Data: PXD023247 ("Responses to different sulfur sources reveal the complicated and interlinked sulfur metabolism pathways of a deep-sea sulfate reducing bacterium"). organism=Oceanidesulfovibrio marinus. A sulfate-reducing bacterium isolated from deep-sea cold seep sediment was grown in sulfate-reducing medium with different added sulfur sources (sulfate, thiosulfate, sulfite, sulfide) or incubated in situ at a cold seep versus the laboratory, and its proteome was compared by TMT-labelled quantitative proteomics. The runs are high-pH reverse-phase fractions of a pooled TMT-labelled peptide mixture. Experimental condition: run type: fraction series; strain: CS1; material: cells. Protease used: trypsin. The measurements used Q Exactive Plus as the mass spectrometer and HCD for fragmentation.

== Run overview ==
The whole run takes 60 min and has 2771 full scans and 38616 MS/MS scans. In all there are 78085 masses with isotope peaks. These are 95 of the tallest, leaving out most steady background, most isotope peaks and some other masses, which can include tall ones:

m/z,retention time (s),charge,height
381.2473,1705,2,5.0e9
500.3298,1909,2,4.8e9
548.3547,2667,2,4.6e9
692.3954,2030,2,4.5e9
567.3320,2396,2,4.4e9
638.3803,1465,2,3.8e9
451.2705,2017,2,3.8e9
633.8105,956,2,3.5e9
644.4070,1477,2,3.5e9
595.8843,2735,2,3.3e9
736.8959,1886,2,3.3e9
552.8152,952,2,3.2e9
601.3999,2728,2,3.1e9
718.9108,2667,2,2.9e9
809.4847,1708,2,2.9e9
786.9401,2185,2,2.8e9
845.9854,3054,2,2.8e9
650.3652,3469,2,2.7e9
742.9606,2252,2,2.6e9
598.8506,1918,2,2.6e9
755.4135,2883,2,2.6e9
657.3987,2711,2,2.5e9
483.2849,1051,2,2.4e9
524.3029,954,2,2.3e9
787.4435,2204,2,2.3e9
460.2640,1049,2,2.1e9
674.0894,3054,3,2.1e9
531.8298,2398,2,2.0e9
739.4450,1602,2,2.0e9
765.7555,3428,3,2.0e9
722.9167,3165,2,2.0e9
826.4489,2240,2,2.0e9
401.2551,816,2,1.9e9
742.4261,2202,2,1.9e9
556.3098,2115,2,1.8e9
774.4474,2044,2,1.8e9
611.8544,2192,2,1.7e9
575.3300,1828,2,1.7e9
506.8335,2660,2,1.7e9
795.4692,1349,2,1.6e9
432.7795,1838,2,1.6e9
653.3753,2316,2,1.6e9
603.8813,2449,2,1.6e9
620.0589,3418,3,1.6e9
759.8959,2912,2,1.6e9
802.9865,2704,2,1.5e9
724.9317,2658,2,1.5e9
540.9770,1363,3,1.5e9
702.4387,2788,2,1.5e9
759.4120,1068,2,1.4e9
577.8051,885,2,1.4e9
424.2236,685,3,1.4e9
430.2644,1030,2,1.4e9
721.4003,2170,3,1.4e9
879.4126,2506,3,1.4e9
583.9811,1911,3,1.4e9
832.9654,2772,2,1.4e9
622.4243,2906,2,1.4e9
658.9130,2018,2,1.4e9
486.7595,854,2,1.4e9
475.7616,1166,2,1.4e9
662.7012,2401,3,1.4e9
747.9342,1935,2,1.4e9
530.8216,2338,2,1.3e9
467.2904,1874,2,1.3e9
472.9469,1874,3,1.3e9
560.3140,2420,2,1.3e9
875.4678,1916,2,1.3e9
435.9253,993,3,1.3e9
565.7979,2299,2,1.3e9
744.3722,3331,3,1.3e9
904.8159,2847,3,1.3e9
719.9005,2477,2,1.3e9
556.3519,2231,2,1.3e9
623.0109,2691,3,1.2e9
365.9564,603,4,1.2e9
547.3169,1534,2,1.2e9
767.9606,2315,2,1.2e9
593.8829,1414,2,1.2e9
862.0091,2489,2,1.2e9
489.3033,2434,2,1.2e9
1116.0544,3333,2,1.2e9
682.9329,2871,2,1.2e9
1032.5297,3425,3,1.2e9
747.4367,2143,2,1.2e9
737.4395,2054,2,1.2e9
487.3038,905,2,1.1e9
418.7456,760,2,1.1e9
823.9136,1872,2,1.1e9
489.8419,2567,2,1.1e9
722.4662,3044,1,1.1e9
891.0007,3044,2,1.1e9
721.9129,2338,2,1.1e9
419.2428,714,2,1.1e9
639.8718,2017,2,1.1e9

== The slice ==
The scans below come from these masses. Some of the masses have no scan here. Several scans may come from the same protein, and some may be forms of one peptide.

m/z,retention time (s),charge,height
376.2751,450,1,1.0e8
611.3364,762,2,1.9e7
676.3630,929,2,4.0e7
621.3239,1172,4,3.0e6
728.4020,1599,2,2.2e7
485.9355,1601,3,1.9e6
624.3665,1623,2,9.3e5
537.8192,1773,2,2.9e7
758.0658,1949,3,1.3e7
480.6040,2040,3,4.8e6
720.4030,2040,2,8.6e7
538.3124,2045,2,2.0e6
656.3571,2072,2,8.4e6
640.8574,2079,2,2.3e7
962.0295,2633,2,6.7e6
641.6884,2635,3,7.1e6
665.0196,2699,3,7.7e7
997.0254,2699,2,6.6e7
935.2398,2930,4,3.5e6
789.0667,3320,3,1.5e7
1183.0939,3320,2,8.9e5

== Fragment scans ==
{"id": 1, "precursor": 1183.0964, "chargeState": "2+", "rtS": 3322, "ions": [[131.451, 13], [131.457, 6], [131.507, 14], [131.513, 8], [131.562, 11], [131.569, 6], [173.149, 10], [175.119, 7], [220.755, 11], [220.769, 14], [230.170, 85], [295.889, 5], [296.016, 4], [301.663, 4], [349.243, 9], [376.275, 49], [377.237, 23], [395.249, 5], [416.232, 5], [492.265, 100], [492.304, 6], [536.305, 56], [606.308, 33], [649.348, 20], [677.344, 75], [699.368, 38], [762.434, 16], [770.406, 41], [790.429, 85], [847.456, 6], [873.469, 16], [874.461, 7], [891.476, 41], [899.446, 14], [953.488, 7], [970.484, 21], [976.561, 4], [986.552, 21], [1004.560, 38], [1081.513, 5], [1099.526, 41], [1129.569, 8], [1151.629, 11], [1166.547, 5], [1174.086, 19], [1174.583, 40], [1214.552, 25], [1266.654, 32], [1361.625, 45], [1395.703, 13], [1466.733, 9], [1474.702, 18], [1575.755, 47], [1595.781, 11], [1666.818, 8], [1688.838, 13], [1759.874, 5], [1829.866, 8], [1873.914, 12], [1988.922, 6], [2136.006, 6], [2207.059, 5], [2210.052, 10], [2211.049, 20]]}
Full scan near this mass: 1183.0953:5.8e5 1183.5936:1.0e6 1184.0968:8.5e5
Top hit: (tmt)-FDNAITIFDEAEAYC(cam)K(tmt)
Estimated probability: 99%
Protein: Tetratricopeptide repeat-containing protein (E8L03_15715, A0ABX6NJ99)
Marked peaks: 492.265: b2 | 790.429: b5 | 230.170: tag ion | 677.344: b4 | 536.305: y2 | 376.275: y1 | 1575.755: y11 | 1361.625: y9 | 770.406: y4 | 1099.526: y7 | 891.476: b6 | 1174.583: prec-NH3++ | 699.368: y3 | 1004.560: b7 | 606.308: b3 | 1266.654: b9 | 1214.552: y8 | 377.237: b1 | 970.484: y6 | 986.552: b7-H2O | 649.348: a4 | 1174.086: prec-H2O++ | 1474.702: y10 | 873.469: b6-H2O | 762.434: a5 | 899.446: y5 | 1395.703: b10 | 1688.838: y12 | 1873.914: y14 | 1595.781: b12 | 1151.629: b8 | 1466.733: b11 | 349.243: a1 | 1829.866: b14 | 1666.818: b13 | 1081.513: y7-H2O | 1759.874: y13 | 976.561: a7

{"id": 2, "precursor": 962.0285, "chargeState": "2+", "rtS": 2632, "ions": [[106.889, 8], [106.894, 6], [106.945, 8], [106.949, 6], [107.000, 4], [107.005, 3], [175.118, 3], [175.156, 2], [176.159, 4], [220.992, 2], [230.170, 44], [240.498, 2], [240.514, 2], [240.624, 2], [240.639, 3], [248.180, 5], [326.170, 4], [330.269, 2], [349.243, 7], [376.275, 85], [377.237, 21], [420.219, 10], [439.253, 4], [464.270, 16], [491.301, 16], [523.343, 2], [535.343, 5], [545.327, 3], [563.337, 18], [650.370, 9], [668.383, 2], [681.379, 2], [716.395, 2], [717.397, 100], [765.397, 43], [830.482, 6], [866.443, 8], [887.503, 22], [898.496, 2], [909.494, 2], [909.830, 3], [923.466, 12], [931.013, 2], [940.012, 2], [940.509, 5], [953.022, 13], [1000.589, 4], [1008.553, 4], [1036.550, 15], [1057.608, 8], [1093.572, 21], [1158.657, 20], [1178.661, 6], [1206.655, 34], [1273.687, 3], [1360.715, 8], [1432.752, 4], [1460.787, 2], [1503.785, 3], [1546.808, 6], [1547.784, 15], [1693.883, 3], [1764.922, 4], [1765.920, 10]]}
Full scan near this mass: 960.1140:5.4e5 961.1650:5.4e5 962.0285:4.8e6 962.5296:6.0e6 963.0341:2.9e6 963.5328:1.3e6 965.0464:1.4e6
Top hit: (tmt)-FSVSDTGIGIPEDK(tmt)
Estimated probability: 99%
Protein: Sensory/regulatory protein RpfC (DQK91_09240, A0A6P1ZGW1)
Marked peaks: 717.397: y4 | 376.275: y1 | 230.170: tag ion | 765.397: b5 | 1206.655: b10 | 887.503: y6 | 1093.572: b9 | 377.237: b1 | 1158.657: y9 | 563.337: b3 | 464.270: b2 | 491.301: y2 | 1036.550: b8 | 1547.784: b13 | 953.022: prec-H2O++ | 923.466: b7 | 650.370: b4 | 866.443: b6 | 1057.608: y8 | 1360.715: y11 | 349.243: a1 | 1546.808: y13 | 1178.661: a10 | 830.482: y5 | 535.343: a3 | 1000.589: y7 | 1008.553: a8 | 1432.752: b12 | 1273.687: y10 | 545.327: b3-H2O

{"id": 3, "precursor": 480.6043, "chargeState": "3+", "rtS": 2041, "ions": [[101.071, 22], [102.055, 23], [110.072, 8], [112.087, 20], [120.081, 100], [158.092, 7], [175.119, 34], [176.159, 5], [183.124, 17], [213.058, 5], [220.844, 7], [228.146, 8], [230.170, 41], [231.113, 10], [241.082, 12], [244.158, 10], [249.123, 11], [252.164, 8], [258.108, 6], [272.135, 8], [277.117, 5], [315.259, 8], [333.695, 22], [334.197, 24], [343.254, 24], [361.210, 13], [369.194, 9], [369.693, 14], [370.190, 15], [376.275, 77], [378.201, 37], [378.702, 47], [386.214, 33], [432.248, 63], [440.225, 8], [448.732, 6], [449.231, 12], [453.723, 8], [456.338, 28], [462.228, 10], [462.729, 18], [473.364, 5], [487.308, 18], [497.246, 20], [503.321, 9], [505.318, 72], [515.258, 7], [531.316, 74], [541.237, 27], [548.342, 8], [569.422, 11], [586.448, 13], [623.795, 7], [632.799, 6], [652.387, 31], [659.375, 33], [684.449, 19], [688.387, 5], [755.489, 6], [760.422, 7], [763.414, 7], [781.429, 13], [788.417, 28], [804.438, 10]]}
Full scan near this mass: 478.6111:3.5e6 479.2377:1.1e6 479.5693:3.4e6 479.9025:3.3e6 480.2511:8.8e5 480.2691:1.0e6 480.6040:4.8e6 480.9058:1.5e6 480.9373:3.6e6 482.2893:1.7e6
Top hit: (tmt)-MAVQEFEK(tmt)
Estimated probability: 99%
Protein: Tetratricopeptide repeat-containing protein (E8L03_15715, A0ABX6NJ99)
Marked peaks: 120.081: Imm-F | 376.275: y1 | 531.316: b3 | 505.318: y2 | 432.248: b2 | 230.170: tag ion | 659.375: b4 | 652.387: y3 | 788.417: b5 | 102.055: Imm-E | 101.071: Imm-Q | 487.308: y2-H2O | 781.429: y4 | 361.210: b1 | 249.123: int(EF-CO) | 244.158: y2-H2O++ | 503.321: a3 | 763.414: y4-H2O | 760.422: a5 | 258.108: int(QE) | 277.117: int(EF)

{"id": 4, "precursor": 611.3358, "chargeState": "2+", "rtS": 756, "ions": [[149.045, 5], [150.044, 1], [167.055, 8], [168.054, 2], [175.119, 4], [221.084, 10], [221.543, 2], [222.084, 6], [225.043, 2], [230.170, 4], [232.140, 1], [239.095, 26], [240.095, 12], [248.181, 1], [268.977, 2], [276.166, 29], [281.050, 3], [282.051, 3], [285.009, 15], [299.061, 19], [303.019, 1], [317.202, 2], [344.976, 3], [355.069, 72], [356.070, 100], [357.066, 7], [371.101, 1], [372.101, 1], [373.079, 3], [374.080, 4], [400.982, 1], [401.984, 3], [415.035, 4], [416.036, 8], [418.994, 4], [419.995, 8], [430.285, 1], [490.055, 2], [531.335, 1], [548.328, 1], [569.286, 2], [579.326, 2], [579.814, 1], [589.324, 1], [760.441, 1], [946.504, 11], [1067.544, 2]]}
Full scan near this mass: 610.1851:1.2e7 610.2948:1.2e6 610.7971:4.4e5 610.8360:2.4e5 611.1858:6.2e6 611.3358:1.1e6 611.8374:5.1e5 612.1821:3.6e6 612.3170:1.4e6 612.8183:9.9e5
Top hit: (tmt)-SLTTQADTR
Estimated probability: 80%
Protein: Tetratricopeptide repeat-containing protein (E8L03_15715, A0ABX6NJ99), if the peptide is right
Marked peaks: 276.166: y2 | 946.504: b7 | 175.119: y1 | 230.170: tag ion | 317.202: b1 | 430.285: b2 | 531.335: b3 | 760.441: b5

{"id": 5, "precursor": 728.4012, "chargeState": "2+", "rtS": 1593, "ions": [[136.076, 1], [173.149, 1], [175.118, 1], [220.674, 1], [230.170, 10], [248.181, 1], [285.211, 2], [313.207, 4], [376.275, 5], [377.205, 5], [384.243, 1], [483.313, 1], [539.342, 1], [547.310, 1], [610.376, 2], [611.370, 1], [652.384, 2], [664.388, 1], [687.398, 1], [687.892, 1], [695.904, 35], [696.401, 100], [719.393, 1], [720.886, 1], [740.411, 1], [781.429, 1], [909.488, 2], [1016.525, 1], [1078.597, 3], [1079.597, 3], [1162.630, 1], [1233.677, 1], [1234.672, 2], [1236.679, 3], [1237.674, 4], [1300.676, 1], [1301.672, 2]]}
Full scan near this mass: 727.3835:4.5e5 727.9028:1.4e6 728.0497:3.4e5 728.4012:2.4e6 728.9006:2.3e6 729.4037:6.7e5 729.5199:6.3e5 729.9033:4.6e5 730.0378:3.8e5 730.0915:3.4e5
Compared with scan 3, the neutral mass is about 16.00 Da heavier. Recurring here: that scan's y1, y3 and y4. Shifted by that mass: that scan's b1 to 377.205, b3 to 547.310.
Top hit: (tmt)-M(ox)AVQEFEK(tmt)
Estimated probability: 90%
Protein: Tetratricopeptide repeat-containing protein (E8L03_15715, A0ABX6NJ99)
Marked peaks: 696.401: prec-CH4SO++ | 230.170: tag ion | 376.275: y1 | 377.205: b1 | 1079.597: y7 | 652.384: y3 | 909.488: y5 | 483.313: b3-CH4SO | 781.429: y4 | 611.370: b4-CH4SO | 384.243: b2-CH4SO | 547.310: b3 | 719.393: prec-H2O++ | 1016.525: b7-CH4SO | 740.411: b5-CH4SO

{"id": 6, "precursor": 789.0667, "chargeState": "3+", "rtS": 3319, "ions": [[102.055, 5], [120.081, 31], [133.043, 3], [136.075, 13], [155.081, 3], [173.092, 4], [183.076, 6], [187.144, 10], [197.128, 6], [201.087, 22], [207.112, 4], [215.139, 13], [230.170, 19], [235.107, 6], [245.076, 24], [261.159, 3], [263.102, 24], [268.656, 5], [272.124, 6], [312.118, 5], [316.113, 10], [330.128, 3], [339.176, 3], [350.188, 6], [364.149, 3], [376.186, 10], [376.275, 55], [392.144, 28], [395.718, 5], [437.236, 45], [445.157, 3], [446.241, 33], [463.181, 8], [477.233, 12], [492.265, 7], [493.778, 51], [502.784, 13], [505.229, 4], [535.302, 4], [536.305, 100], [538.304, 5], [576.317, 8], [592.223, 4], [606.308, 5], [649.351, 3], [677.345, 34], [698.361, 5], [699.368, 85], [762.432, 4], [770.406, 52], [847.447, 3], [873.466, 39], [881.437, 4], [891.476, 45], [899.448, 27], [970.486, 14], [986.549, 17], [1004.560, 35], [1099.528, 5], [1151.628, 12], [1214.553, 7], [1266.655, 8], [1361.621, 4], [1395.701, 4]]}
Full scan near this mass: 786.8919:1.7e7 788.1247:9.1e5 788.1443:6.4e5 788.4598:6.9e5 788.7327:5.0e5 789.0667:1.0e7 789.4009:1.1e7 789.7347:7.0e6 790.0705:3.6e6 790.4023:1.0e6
The same neutral mass as scan 1, at another charge and at about the same time. Shared peaks include scan 1's y2, y3, y4, y5, y6, y7, y8 and y9.
Top hit: (tmt)-FDNAITIFDEAEAYC(cam)K(tmt)
Estimated probability: 99%
Protein: Tetratricopeptide repeat-containing protein (E8L03_15715, A0ABX6NJ99)
Marked peaks: 536.305: y2 | 699.368: y3 | 376.275: y1 | 770.406: y4 | 891.476: b6 | 873.466: b6-H2O | 1004.560: b7 | 677.345: b4 | 120.081: Imm-F | 392.144: int(FDE) | 899.448: y5 | 245.076: int(DE) | 263.102: int(FD) | 201.087: int(EA) | 230.170: tag ion | 986.549: b7-H2O | 970.486: y6 | 136.075: Imm-Y | 215.139: int(IT) | 477.233: y6-NH3++ | 1151.628: b8 | 316.113: int(DEA) | 187.144: int(IT-CO) | 376.186: int(IFD) | 1266.655: b9 | 463.181: int(FDEA) | 1214.553: y8 | 492.265: b2 | 197.128: int(IT-H2O) | 235.107: int(AY) | 350.188: y3++ | 272.124: int(AEA) | 183.076: int(EA-H2O) | 606.308: b3 | 312.118: int(EAE-H2O) | 268.656: y2++ | 102.055: Imm-E | 1099.528: y7 | 207.112: int(AY-CO) | 173.092: int(EA-CO) | 1361.621: y9 | 881.437: y5-H2O | 505.229: int(IFDE) | 1395.701: b10 | 364.149: int(EAY) | 445.157: int(DEAE) | 133.043: Imm-C(cam) | 649.351: a4 | 330.128: int(EAE) | 261.159: int(IF)

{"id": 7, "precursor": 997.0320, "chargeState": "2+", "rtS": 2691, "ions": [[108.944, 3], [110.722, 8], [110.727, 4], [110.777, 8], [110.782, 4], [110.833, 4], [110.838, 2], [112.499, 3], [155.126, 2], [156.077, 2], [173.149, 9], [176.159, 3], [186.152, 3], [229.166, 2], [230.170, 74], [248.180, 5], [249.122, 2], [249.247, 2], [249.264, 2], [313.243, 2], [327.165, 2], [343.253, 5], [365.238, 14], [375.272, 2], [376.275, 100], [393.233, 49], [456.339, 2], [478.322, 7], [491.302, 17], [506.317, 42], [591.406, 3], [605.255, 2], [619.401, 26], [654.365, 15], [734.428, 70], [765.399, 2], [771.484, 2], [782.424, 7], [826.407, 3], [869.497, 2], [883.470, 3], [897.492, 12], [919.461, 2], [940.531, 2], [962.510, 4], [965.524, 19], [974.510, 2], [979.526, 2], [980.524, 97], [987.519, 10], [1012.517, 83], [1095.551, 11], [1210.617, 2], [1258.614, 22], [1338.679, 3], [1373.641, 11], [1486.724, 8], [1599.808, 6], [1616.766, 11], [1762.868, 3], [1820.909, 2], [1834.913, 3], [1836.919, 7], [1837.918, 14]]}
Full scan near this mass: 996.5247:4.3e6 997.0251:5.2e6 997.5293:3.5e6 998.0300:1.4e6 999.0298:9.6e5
Top hit: (tmt)-YLLDYDPTQYDK(tmt) picked at isotope +1
Estimated probability: 90%
Protein: Tetratricopeptide repeat-containing protein (E8L03_15715, A0ABX6NJ99)
Marked peaks: 376.275: y1 | 980.524: y6 | 1012.517: b6 | 230.170: tag ion | 734.428: b4 | 393.233: b1 | 506.317: b2 | 619.401: b3 | 1258.614: y8 | 491.302: y2 | 654.365: y3 | 365.238: a1 | 897.492: b5 | 1095.551: y7 | 1373.641: y9 | 1616.766: b11 | 987.519: prec-H2O++ | 1486.724: y10 | 478.322: a2 | 782.424: y4 | 1599.808: y11 | 962.510: y6-H2O | 591.406: a3 | 1338.679: b9 | 883.470: y5 | 605.255: int(PTQYD) | 1210.617: b8 | 869.497: a5 | 327.165: int(PTQ) | 765.399: y4-NH3

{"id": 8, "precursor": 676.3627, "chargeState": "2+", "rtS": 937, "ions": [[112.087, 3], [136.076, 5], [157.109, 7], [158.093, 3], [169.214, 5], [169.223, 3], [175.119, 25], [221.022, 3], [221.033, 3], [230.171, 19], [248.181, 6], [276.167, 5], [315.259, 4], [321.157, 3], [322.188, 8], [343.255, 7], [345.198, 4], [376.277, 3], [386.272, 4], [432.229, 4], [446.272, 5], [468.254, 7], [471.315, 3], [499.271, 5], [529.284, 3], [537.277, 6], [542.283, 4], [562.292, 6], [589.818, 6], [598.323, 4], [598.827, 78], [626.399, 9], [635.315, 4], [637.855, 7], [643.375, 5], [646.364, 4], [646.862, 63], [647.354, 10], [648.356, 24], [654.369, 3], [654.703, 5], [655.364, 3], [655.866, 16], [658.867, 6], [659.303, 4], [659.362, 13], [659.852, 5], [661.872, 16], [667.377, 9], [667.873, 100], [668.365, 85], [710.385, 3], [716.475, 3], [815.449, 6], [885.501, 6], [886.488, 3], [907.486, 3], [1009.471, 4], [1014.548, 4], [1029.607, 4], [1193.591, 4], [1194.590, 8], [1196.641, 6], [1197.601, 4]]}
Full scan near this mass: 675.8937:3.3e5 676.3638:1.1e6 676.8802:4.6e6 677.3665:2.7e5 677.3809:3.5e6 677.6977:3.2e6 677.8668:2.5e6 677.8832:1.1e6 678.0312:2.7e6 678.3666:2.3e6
Top hit: (tmt)-LQQSEAQYR
Estimated probability: 90%
Protein: Sensory/regulatory protein RpfC (DQK91_09240, A0A6P1ZGW1)
Marked peaks: 175.119: y1 | 230.171: tag ion | 157.109: y1-H2O | 343.255: b1 | 537.277: y4 | 815.449: b5 | 136.076: Imm-Y | 1009.471: y8 | 1014.548: b7 | 315.259: a1 | 886.488: b6 | 321.157: y2-NH3 | 158.093: y1-NH3 | 112.087: Imm-R-NH3 | 471.315: b2

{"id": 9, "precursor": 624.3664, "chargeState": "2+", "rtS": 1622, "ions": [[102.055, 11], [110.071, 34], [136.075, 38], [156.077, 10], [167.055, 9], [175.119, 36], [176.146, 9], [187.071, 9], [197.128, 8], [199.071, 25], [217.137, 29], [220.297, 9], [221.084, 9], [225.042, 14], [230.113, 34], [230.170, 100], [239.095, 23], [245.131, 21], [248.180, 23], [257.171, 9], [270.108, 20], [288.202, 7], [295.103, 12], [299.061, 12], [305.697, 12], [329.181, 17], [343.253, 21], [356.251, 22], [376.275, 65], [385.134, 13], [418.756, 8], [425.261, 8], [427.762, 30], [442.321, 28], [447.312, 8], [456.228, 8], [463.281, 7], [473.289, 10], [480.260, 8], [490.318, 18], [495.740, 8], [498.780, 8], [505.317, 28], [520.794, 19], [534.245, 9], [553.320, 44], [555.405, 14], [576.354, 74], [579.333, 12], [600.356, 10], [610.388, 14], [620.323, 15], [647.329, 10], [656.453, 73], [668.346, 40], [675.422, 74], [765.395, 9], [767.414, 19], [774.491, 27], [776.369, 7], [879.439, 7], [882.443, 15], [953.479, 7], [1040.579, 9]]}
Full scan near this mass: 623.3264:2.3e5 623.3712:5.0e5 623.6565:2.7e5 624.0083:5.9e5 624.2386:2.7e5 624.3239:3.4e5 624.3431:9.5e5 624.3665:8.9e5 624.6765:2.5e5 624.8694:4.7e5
Top hit: MLTQVVAEK(tmt)
Estimated probability: 99%
Protein: Tetratricopeptide repeat-containing protein (E8L03_15715, A0ABX6NJ99)
Marked peaks: 230.170: tag ion | 675.422: y4 | 576.354: y3 | 376.275: y1 | 217.137: a2 | 505.317: y2 | 774.491: y5 | 245.131: b2 | 329.181: int(TQV) | 102.055: Imm-E | 456.228: b4-H2O

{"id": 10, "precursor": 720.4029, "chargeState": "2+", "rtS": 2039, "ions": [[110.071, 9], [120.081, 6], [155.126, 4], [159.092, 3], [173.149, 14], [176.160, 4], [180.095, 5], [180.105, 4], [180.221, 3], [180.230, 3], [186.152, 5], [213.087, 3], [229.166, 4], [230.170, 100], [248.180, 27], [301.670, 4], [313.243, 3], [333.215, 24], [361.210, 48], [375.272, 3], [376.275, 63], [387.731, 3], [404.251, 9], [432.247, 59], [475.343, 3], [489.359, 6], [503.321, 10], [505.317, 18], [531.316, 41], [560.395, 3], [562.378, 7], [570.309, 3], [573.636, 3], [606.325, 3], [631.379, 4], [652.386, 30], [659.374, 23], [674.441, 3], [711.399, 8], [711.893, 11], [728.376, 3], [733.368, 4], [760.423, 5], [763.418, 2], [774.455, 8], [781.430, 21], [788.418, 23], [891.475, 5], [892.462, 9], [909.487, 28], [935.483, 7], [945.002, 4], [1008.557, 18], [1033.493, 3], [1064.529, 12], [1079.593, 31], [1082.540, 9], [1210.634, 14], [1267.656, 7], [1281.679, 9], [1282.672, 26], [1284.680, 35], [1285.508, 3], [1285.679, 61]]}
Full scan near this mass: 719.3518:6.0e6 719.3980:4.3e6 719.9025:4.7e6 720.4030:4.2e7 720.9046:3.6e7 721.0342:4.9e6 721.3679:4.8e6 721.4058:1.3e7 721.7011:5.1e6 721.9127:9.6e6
The same neutral mass as scan 3, at another charge and at about the same time. The peaks in common include that scan's b2, b3, b4, b5, y1, y2, y3 and y4.
Top hit: (tmt)-MAVQEFEK(tmt)
Estimated probability: 99%
Protein: Tetratricopeptide repeat-containing protein (E8L03_15715, A0ABX6NJ99)
Marked peaks: 230.170: tag ion | 376.275: y1 | 432.247: b2 | 361.210: b1 | 531.316: b3 | 1079.593: y7 | 652.386: y3 | 909.487: y5 | 333.215: a1 | 788.418: b5 | 659.374: b4 | 781.430: y4 | 1008.557: y6 | 505.317: y2 | 1064.529: b7 | 711.893: prec-NH3++ | 503.321: a3 | 404.251: a2 | 892.462: y5-NH3 | 711.399: prec-H2O++ | 935.483: b6 | 120.081: Imm-F | 760.423: a5 | 891.475: y5-H2O | 631.379: a4 | 763.418: y4-H2O

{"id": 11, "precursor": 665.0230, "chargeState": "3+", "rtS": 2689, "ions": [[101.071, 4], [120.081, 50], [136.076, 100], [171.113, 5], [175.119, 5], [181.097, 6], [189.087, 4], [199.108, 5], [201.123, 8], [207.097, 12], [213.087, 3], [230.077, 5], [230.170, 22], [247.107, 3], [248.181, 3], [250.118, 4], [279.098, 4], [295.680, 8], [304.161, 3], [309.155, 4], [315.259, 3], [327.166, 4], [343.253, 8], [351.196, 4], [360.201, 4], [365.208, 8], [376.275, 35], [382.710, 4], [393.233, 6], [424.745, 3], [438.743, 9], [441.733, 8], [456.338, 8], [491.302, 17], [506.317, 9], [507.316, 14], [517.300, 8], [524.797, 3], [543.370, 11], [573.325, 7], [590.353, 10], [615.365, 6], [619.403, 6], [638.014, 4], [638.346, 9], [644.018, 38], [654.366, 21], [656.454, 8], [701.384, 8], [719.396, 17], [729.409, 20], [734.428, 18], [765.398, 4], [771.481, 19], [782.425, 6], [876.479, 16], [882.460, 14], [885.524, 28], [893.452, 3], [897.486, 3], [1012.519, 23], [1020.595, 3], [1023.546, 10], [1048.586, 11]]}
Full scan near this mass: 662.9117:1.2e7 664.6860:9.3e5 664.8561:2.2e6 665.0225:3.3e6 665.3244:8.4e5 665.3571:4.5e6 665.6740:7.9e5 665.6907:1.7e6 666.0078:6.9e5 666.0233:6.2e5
Top hit: (tmt)-YLLDYDPTQYDK(tmt) picked at isotope +1
Estimated probability: 90%
Protein: Tetratricopeptide repeat-containing protein (E8L03_15715, A0ABX6NJ99)
Marked peaks: 136.076: Imm-Y | 376.275: y1 | 1012.519: b6 | 230.170: tag ion | 654.366: y3 | 734.428: b4 | 491.302: y2 | 507.316: b2 13C | 506.317: b2 | 782.425: y4 | 393.233: b1 | 619.403: b3 | 382.710: y4-H2O++ | 327.166: int(PTQ) | 765.398: y4-NH3 | 101.071: Imm-Q | 309.155: int(PTQ-H2O) | 897.486: b5

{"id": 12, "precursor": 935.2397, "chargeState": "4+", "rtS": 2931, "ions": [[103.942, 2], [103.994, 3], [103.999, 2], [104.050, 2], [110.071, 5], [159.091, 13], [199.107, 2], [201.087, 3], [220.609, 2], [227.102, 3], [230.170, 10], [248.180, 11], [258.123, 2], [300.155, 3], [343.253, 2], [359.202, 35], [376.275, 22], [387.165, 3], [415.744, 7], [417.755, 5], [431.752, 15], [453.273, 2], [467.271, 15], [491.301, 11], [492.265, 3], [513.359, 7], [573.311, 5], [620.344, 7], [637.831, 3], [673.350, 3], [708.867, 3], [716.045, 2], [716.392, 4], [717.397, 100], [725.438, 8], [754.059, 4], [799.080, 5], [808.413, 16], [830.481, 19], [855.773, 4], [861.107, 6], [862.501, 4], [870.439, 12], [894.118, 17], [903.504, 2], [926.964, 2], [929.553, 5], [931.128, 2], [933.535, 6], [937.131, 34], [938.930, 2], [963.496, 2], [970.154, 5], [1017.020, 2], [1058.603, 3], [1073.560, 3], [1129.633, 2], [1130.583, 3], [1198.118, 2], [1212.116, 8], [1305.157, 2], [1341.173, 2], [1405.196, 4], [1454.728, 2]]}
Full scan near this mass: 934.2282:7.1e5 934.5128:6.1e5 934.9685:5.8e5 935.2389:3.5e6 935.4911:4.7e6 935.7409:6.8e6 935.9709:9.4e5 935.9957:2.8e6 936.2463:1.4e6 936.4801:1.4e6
Top hit: (tmt)-IHMGVESIQDTM(diox)ATLRFSVSDTGIGIPEDK(tmt)
Estimated probability: 25%
Alternative assignments: (tmt)-IHM(diox)GVESIQDTMATLRFSVSDTGIGIPEDK(tmt) 5%
Protein: Sensory/regulatory protein RpfC (DQK91_09240, A0A6P1ZGW1), if the peptide is right
Marked peaks (best match): 717.397: y4 | 359.202: y4++ | 376.275: y1 | 830.481: y5 | 491.301: y2 | 230.170: tag ion | 620.344: y3 | 415.744: y5++ | 970.154: b25+++ | 110.071: Imm-H | 492.265: b7++ | 227.102: int(PE) | 199.107: int(PE-CO) | 1454.728: b25++ | 343.253: b1

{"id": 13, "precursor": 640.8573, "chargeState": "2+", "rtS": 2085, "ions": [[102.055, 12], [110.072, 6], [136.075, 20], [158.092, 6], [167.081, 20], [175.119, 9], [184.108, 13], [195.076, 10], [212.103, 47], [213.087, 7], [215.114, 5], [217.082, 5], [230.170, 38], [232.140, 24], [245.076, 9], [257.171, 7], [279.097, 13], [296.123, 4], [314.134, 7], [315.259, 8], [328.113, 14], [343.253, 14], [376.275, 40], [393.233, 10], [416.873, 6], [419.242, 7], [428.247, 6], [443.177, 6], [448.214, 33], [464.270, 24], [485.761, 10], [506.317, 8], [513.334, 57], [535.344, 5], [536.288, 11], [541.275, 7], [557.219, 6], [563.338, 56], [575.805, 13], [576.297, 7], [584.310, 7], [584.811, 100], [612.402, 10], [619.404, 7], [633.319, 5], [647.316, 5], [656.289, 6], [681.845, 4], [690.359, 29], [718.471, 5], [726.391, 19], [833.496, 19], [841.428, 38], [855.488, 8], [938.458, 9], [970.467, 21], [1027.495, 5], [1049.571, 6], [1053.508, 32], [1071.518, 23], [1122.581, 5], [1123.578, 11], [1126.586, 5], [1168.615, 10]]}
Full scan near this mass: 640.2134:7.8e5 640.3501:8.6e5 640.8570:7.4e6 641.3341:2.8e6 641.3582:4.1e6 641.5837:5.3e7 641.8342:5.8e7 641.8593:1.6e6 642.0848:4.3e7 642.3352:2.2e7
Top hit: (tmt)-LYLVDSEGR
Estimated probability: 99%
Protein: Sensory/regulatory protein RpfC (DQK91_09240, A0A6P1ZGW1)
Marked peaks: 230.170: tag ion | 448.214: y4 | 232.140: y2 | 136.075: Imm-Y | 833.496: b5 | 343.253: b1 | 102.055: Imm-E | 175.119: y1 | 938.458: y8 | 506.317: b2 | 315.259: a1 | 619.404: b3 | 1049.571: b7 | 158.092: y1-NH3 | 215.114: y2-NH3 | 718.471: b4
Probable co-eluting peptide: (tmt)-YAVYDETIPNPTDENVHK(tmt) (4+), giving 376.275: y1 | 464.270: b2 | 513.334: y2 | 563.338: b3 | 612.402: y3 | 841.428: b5 | 855.488: y5 | 970.467: b6 | 1071.518: b7 | 1168.615: y8

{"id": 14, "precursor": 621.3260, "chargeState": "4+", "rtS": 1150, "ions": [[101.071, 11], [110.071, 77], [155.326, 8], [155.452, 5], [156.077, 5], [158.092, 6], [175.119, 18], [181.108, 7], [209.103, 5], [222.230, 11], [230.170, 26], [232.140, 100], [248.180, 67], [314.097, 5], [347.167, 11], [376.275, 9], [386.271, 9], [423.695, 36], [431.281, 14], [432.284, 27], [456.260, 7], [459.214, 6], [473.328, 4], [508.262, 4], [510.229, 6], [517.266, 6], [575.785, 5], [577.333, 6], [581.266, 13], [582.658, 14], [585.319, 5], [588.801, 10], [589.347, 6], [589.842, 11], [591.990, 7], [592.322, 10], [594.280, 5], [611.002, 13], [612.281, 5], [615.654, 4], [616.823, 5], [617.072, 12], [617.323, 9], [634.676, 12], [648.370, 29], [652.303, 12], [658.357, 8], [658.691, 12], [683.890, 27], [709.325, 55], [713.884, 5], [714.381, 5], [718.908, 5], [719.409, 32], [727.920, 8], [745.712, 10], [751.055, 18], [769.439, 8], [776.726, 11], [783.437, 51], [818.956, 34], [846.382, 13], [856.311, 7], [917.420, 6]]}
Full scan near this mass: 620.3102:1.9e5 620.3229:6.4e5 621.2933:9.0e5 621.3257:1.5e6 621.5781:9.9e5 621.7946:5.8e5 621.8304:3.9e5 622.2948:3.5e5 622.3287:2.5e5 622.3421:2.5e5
Top hit: no confident match

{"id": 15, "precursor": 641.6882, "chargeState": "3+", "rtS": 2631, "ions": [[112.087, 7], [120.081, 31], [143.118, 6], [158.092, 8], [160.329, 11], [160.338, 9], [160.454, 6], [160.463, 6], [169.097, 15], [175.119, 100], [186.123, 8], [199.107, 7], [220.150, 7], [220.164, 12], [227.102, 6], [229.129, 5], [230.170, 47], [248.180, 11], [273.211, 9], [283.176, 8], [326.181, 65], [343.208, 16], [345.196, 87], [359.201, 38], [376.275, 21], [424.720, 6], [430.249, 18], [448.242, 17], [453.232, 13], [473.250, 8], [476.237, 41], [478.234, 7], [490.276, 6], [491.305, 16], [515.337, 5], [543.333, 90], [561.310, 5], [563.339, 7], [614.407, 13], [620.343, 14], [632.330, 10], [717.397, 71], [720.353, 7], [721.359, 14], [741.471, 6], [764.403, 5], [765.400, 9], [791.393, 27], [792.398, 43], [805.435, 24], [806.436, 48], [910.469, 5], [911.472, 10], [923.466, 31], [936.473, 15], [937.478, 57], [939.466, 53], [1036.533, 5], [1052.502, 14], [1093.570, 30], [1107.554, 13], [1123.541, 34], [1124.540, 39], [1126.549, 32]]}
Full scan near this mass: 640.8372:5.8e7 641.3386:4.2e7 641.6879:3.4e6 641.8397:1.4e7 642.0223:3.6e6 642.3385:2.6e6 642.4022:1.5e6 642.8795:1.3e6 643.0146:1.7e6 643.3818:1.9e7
Same neutral mass as scan 2, at another charge and at about the same time. Recurring here: that scan's b3, b5, b7, b9, y1, y2 and y4.
Top hit: (tmt)-FSVSDTGIGIPEDK(tmt)
Estimated probability: 99%
Protein: Sensory/regulatory protein RpfC (DQK91_09240, A0A6P1ZGW1)
Marked peaks: 717.397: y4 | 230.170: tag ion | 359.201: y4++ | 120.081: Imm-F | 923.466: b7 | 1093.570: b9 | 376.275: y1 | 491.305: y2 | 620.343: y3 | 765.400: b5 | 563.339: b3
Probable co-eluting peptide: (tmt)-DMPFAFPAR (2+), giving 175.119: y1 | 343.208: y3 | 476.237: b2 | 490.276: y4 | 561.310: y5 | 720.353: b4 | 791.393: b5 | 805.435: y7 | 936.473: y8

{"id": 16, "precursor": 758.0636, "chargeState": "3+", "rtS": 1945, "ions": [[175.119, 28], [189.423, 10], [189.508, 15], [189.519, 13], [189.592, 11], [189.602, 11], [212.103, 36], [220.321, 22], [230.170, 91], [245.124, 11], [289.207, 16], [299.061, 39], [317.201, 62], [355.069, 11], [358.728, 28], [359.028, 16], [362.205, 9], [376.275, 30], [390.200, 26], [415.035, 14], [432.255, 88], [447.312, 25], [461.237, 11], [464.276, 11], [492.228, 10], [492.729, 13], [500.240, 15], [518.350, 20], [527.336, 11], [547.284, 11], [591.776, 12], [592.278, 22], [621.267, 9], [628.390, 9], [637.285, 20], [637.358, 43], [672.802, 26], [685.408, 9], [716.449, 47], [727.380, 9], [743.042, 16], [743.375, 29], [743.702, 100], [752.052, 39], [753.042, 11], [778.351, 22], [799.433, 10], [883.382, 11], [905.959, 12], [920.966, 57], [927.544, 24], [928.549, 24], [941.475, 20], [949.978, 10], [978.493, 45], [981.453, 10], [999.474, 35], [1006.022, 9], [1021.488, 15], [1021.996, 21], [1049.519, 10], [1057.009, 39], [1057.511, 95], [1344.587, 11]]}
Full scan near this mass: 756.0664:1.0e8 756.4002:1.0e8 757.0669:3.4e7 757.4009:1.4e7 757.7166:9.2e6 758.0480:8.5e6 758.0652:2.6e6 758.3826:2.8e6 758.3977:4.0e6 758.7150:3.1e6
Top hit: (tmt)-SPITGPTSFRPPEEDGISR
Estimated probability: 99%
Protein: Sensory/regulatory protein RpfC (DQK91_09240, A0A6P1ZGW1)
Marked peaks: 230.170: tag ion | 432.255: y4 | 317.201: b1 | 920.966: b15++ | 978.493: y18++ | 637.358: b10++ | 999.474: y9 | 175.119: y1 | 289.207: a1 | 500.240: y9++ | 245.124: y2-NH3 | 547.284: y5 | 527.336: b3 | 981.453: y9-H2O | 628.390: b4 | 1006.022: b17++ | 685.408: b5

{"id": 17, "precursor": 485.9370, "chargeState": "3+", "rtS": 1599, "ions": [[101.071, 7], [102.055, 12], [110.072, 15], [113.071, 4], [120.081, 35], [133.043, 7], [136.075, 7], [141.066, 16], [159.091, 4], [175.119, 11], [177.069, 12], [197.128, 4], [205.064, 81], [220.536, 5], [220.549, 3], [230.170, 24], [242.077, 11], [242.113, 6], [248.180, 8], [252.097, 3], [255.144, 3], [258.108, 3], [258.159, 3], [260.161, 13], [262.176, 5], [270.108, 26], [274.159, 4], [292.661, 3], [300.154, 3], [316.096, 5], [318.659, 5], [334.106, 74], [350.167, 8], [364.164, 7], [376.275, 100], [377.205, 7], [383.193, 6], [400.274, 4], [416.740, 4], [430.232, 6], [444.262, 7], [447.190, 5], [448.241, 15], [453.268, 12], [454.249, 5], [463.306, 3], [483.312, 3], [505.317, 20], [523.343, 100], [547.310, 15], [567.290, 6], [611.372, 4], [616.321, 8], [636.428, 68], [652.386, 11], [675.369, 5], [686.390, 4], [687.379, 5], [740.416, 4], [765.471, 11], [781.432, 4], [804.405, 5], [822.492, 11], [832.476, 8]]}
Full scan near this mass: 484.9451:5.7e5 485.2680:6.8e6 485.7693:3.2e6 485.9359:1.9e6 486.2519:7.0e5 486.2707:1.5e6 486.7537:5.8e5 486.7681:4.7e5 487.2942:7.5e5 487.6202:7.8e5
The same neutral mass as scan 5, at another charge and at about the same time. Recurring here: scan 5's b1, b3, y1, y3 and y4.
Top hit: (tmt)-M(ox)AVQEFEK(tmt)
Estimated probability: 99%
Protein: Tetratricopeptide repeat-containing protein (E8L03_15715, A0ABX6NJ99)
Marked peaks: 376.275: y1 | 120.081: Imm-F | 230.170: tag ion | 505.317: y2 | 448.241: b2 | 547.310: b3 | 102.055: Imm-E | 652.386: y3 | 101.071: Imm-Q | 377.205: b1 | 430.232: b2-H2O | 675.369: b4 | 804.405: b5 | 611.372: b4-CH4SO | 781.432: y4 | 740.416: b5-CH4SO | 483.312: b3-CH4SO

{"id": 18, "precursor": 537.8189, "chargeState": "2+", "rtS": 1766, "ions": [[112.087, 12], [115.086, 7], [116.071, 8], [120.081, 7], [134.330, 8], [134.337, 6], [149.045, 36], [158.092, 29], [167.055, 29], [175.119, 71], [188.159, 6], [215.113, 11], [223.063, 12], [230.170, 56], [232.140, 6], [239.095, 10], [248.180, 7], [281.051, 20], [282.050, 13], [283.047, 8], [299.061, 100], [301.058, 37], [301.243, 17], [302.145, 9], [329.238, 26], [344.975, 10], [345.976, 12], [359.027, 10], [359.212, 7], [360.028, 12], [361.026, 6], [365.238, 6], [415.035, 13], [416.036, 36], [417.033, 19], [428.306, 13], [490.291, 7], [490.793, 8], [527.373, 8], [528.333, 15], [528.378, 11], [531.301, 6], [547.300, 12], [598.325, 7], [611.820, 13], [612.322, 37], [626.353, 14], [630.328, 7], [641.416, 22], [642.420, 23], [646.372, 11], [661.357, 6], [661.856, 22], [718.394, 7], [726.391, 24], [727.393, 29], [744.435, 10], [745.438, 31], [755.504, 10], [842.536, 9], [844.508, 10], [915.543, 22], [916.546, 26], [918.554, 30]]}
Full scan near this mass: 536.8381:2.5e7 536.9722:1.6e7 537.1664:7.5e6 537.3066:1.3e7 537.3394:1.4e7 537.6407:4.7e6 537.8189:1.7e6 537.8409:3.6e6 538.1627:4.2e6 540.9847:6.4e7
Top hit: none found

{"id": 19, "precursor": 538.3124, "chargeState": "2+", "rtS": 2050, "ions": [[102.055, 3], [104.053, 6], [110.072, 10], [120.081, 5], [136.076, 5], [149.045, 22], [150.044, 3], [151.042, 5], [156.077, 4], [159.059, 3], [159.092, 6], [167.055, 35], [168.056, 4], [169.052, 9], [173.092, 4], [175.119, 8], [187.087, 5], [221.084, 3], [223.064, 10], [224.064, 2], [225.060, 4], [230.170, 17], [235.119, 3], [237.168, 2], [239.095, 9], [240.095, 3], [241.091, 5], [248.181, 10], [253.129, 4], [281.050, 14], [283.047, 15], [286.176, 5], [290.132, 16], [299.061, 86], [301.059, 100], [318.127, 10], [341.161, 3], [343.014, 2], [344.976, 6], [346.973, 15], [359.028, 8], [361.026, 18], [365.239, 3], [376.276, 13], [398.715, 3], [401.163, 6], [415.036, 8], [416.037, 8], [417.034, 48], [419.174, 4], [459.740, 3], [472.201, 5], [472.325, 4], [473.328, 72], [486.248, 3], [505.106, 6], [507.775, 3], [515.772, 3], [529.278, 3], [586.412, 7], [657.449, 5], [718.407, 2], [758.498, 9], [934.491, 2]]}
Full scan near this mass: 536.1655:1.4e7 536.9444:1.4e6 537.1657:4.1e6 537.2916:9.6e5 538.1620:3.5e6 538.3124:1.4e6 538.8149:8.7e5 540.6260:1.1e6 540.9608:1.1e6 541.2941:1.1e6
Top hit: MWTALPK(tmt)
Estimated probability: 99%
Protein: Tetratricopeptide repeat-containing protein (E8L03_15715, A0ABX6NJ99)
Marked peaks: 473.328: y2 | 230.170: tag ion | 290.132: a2 | 376.276: y1 | 318.127: b2 | 758.498: y5 | 586.412: y3 | 104.053: Imm-M | 401.163: b3-H2O | 159.092: Imm-W | 472.201: b4-H2O | 286.176: int(TAL) | 657.449: y4 | 419.174: b3

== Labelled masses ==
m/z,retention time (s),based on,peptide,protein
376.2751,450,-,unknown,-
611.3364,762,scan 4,(tmt)-SLTTQADTR (uncertain),"Tetratricopeptide repeat-containing protein (A0ABX6NJ99), if the peptide is right"
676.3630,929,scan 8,(tmt)-LQQSEAQYR,Sensory/regulatory protein RpfC (A0A6P1ZGW1)
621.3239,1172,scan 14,unknown,-
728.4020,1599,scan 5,(tmt)-M(ox)AVQEFEK(tmt),Tetratricopeptide repeat-containing protein (A0ABX6NJ99)
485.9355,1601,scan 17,(tmt)-M(ox)AVQEFEK(tmt),Tetratricopeptide repeat-containing protein (A0ABX6NJ99)
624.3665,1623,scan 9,MLTQVVAEK(tmt),Tetratricopeptide repeat-containing protein (A0ABX6NJ99)
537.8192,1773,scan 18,unknown,-
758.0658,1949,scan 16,(tmt)-SPITGPTSFRPPEEDGISR,Sensory/regulatory protein RpfC (A0A6P1ZGW1)
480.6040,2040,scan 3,(tmt)-MAVQEFEK(tmt),Tetratricopeptide repeat-containing protein (A0ABX6NJ99)
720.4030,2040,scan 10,(tmt)-MAVQEFEK(tmt),Tetratricopeptide repeat-containing protein (A0ABX6NJ99)
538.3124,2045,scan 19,MWTALPK(tmt),Tetratricopeptide repeat-containing protein (A0ABX6NJ99)
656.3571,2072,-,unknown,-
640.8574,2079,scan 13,(tmt)-LYLVDSEGR,Sensory/regulatory protein RpfC (A0A6P1ZGW1)
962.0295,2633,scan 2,(tmt)-FSVSDTGIGIPEDK(tmt),Sensory/regulatory protein RpfC (A0A6P1ZGW1)
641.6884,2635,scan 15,(tmt)-FSVSDTGIGIPEDK(tmt),Sensory/regulatory protein RpfC (A0A6P1ZGW1)
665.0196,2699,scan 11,(tmt)-YLLDYDPTQYDK(tmt) picked at isotope +1,Tetratricopeptide repeat-containing protein (A0ABX6NJ99)
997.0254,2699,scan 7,(tmt)-YLLDYDPTQYDK(tmt) picked at isotope +1,Tetratricopeptide repeat-containing protein (A0ABX6NJ99)
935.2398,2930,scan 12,(tmt)-IHMGVESIQDTM(diox)ATLRFSVSDTGIGIPEDK(tmt) (only a guess),"Sensory/regulatory protein RpfC (A0A6P1ZGW1), if the peptide is right"
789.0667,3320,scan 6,(tmt)-FDNAITIFDEAEAYC(cam)K(tmt),Tetratricopeptide repeat-containing protein (A0ABX6NJ99)
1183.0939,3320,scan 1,(tmt)-FDNAITIFDEAEAYC(cam)K(tmt),Tetratricopeptide repeat-containing protein (A0ABX6NJ99)

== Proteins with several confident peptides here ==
- Scans 1, 3, 5, 6, 7, 9, 10, 11, 17 and 19: 5 peptides of Tetratricopeptide repeat-containing protein (E8L03_15715, A0ABX6NJ99). These scans cover residues 76-91, 114-125, 158-165, 396-404 and 428-434 of its 490 residues. Scan 4 may belong here too.
- Scans 2, 8, 13, 15 and 16: 4 peptides of Sensory/regulatory protein RpfC (DQK91_09240, A0A6P1ZGW1). These scans cover residues 231-239, 247-265, 396-404 and 688-701 of its 916 residues. Scan 12 may belong here too.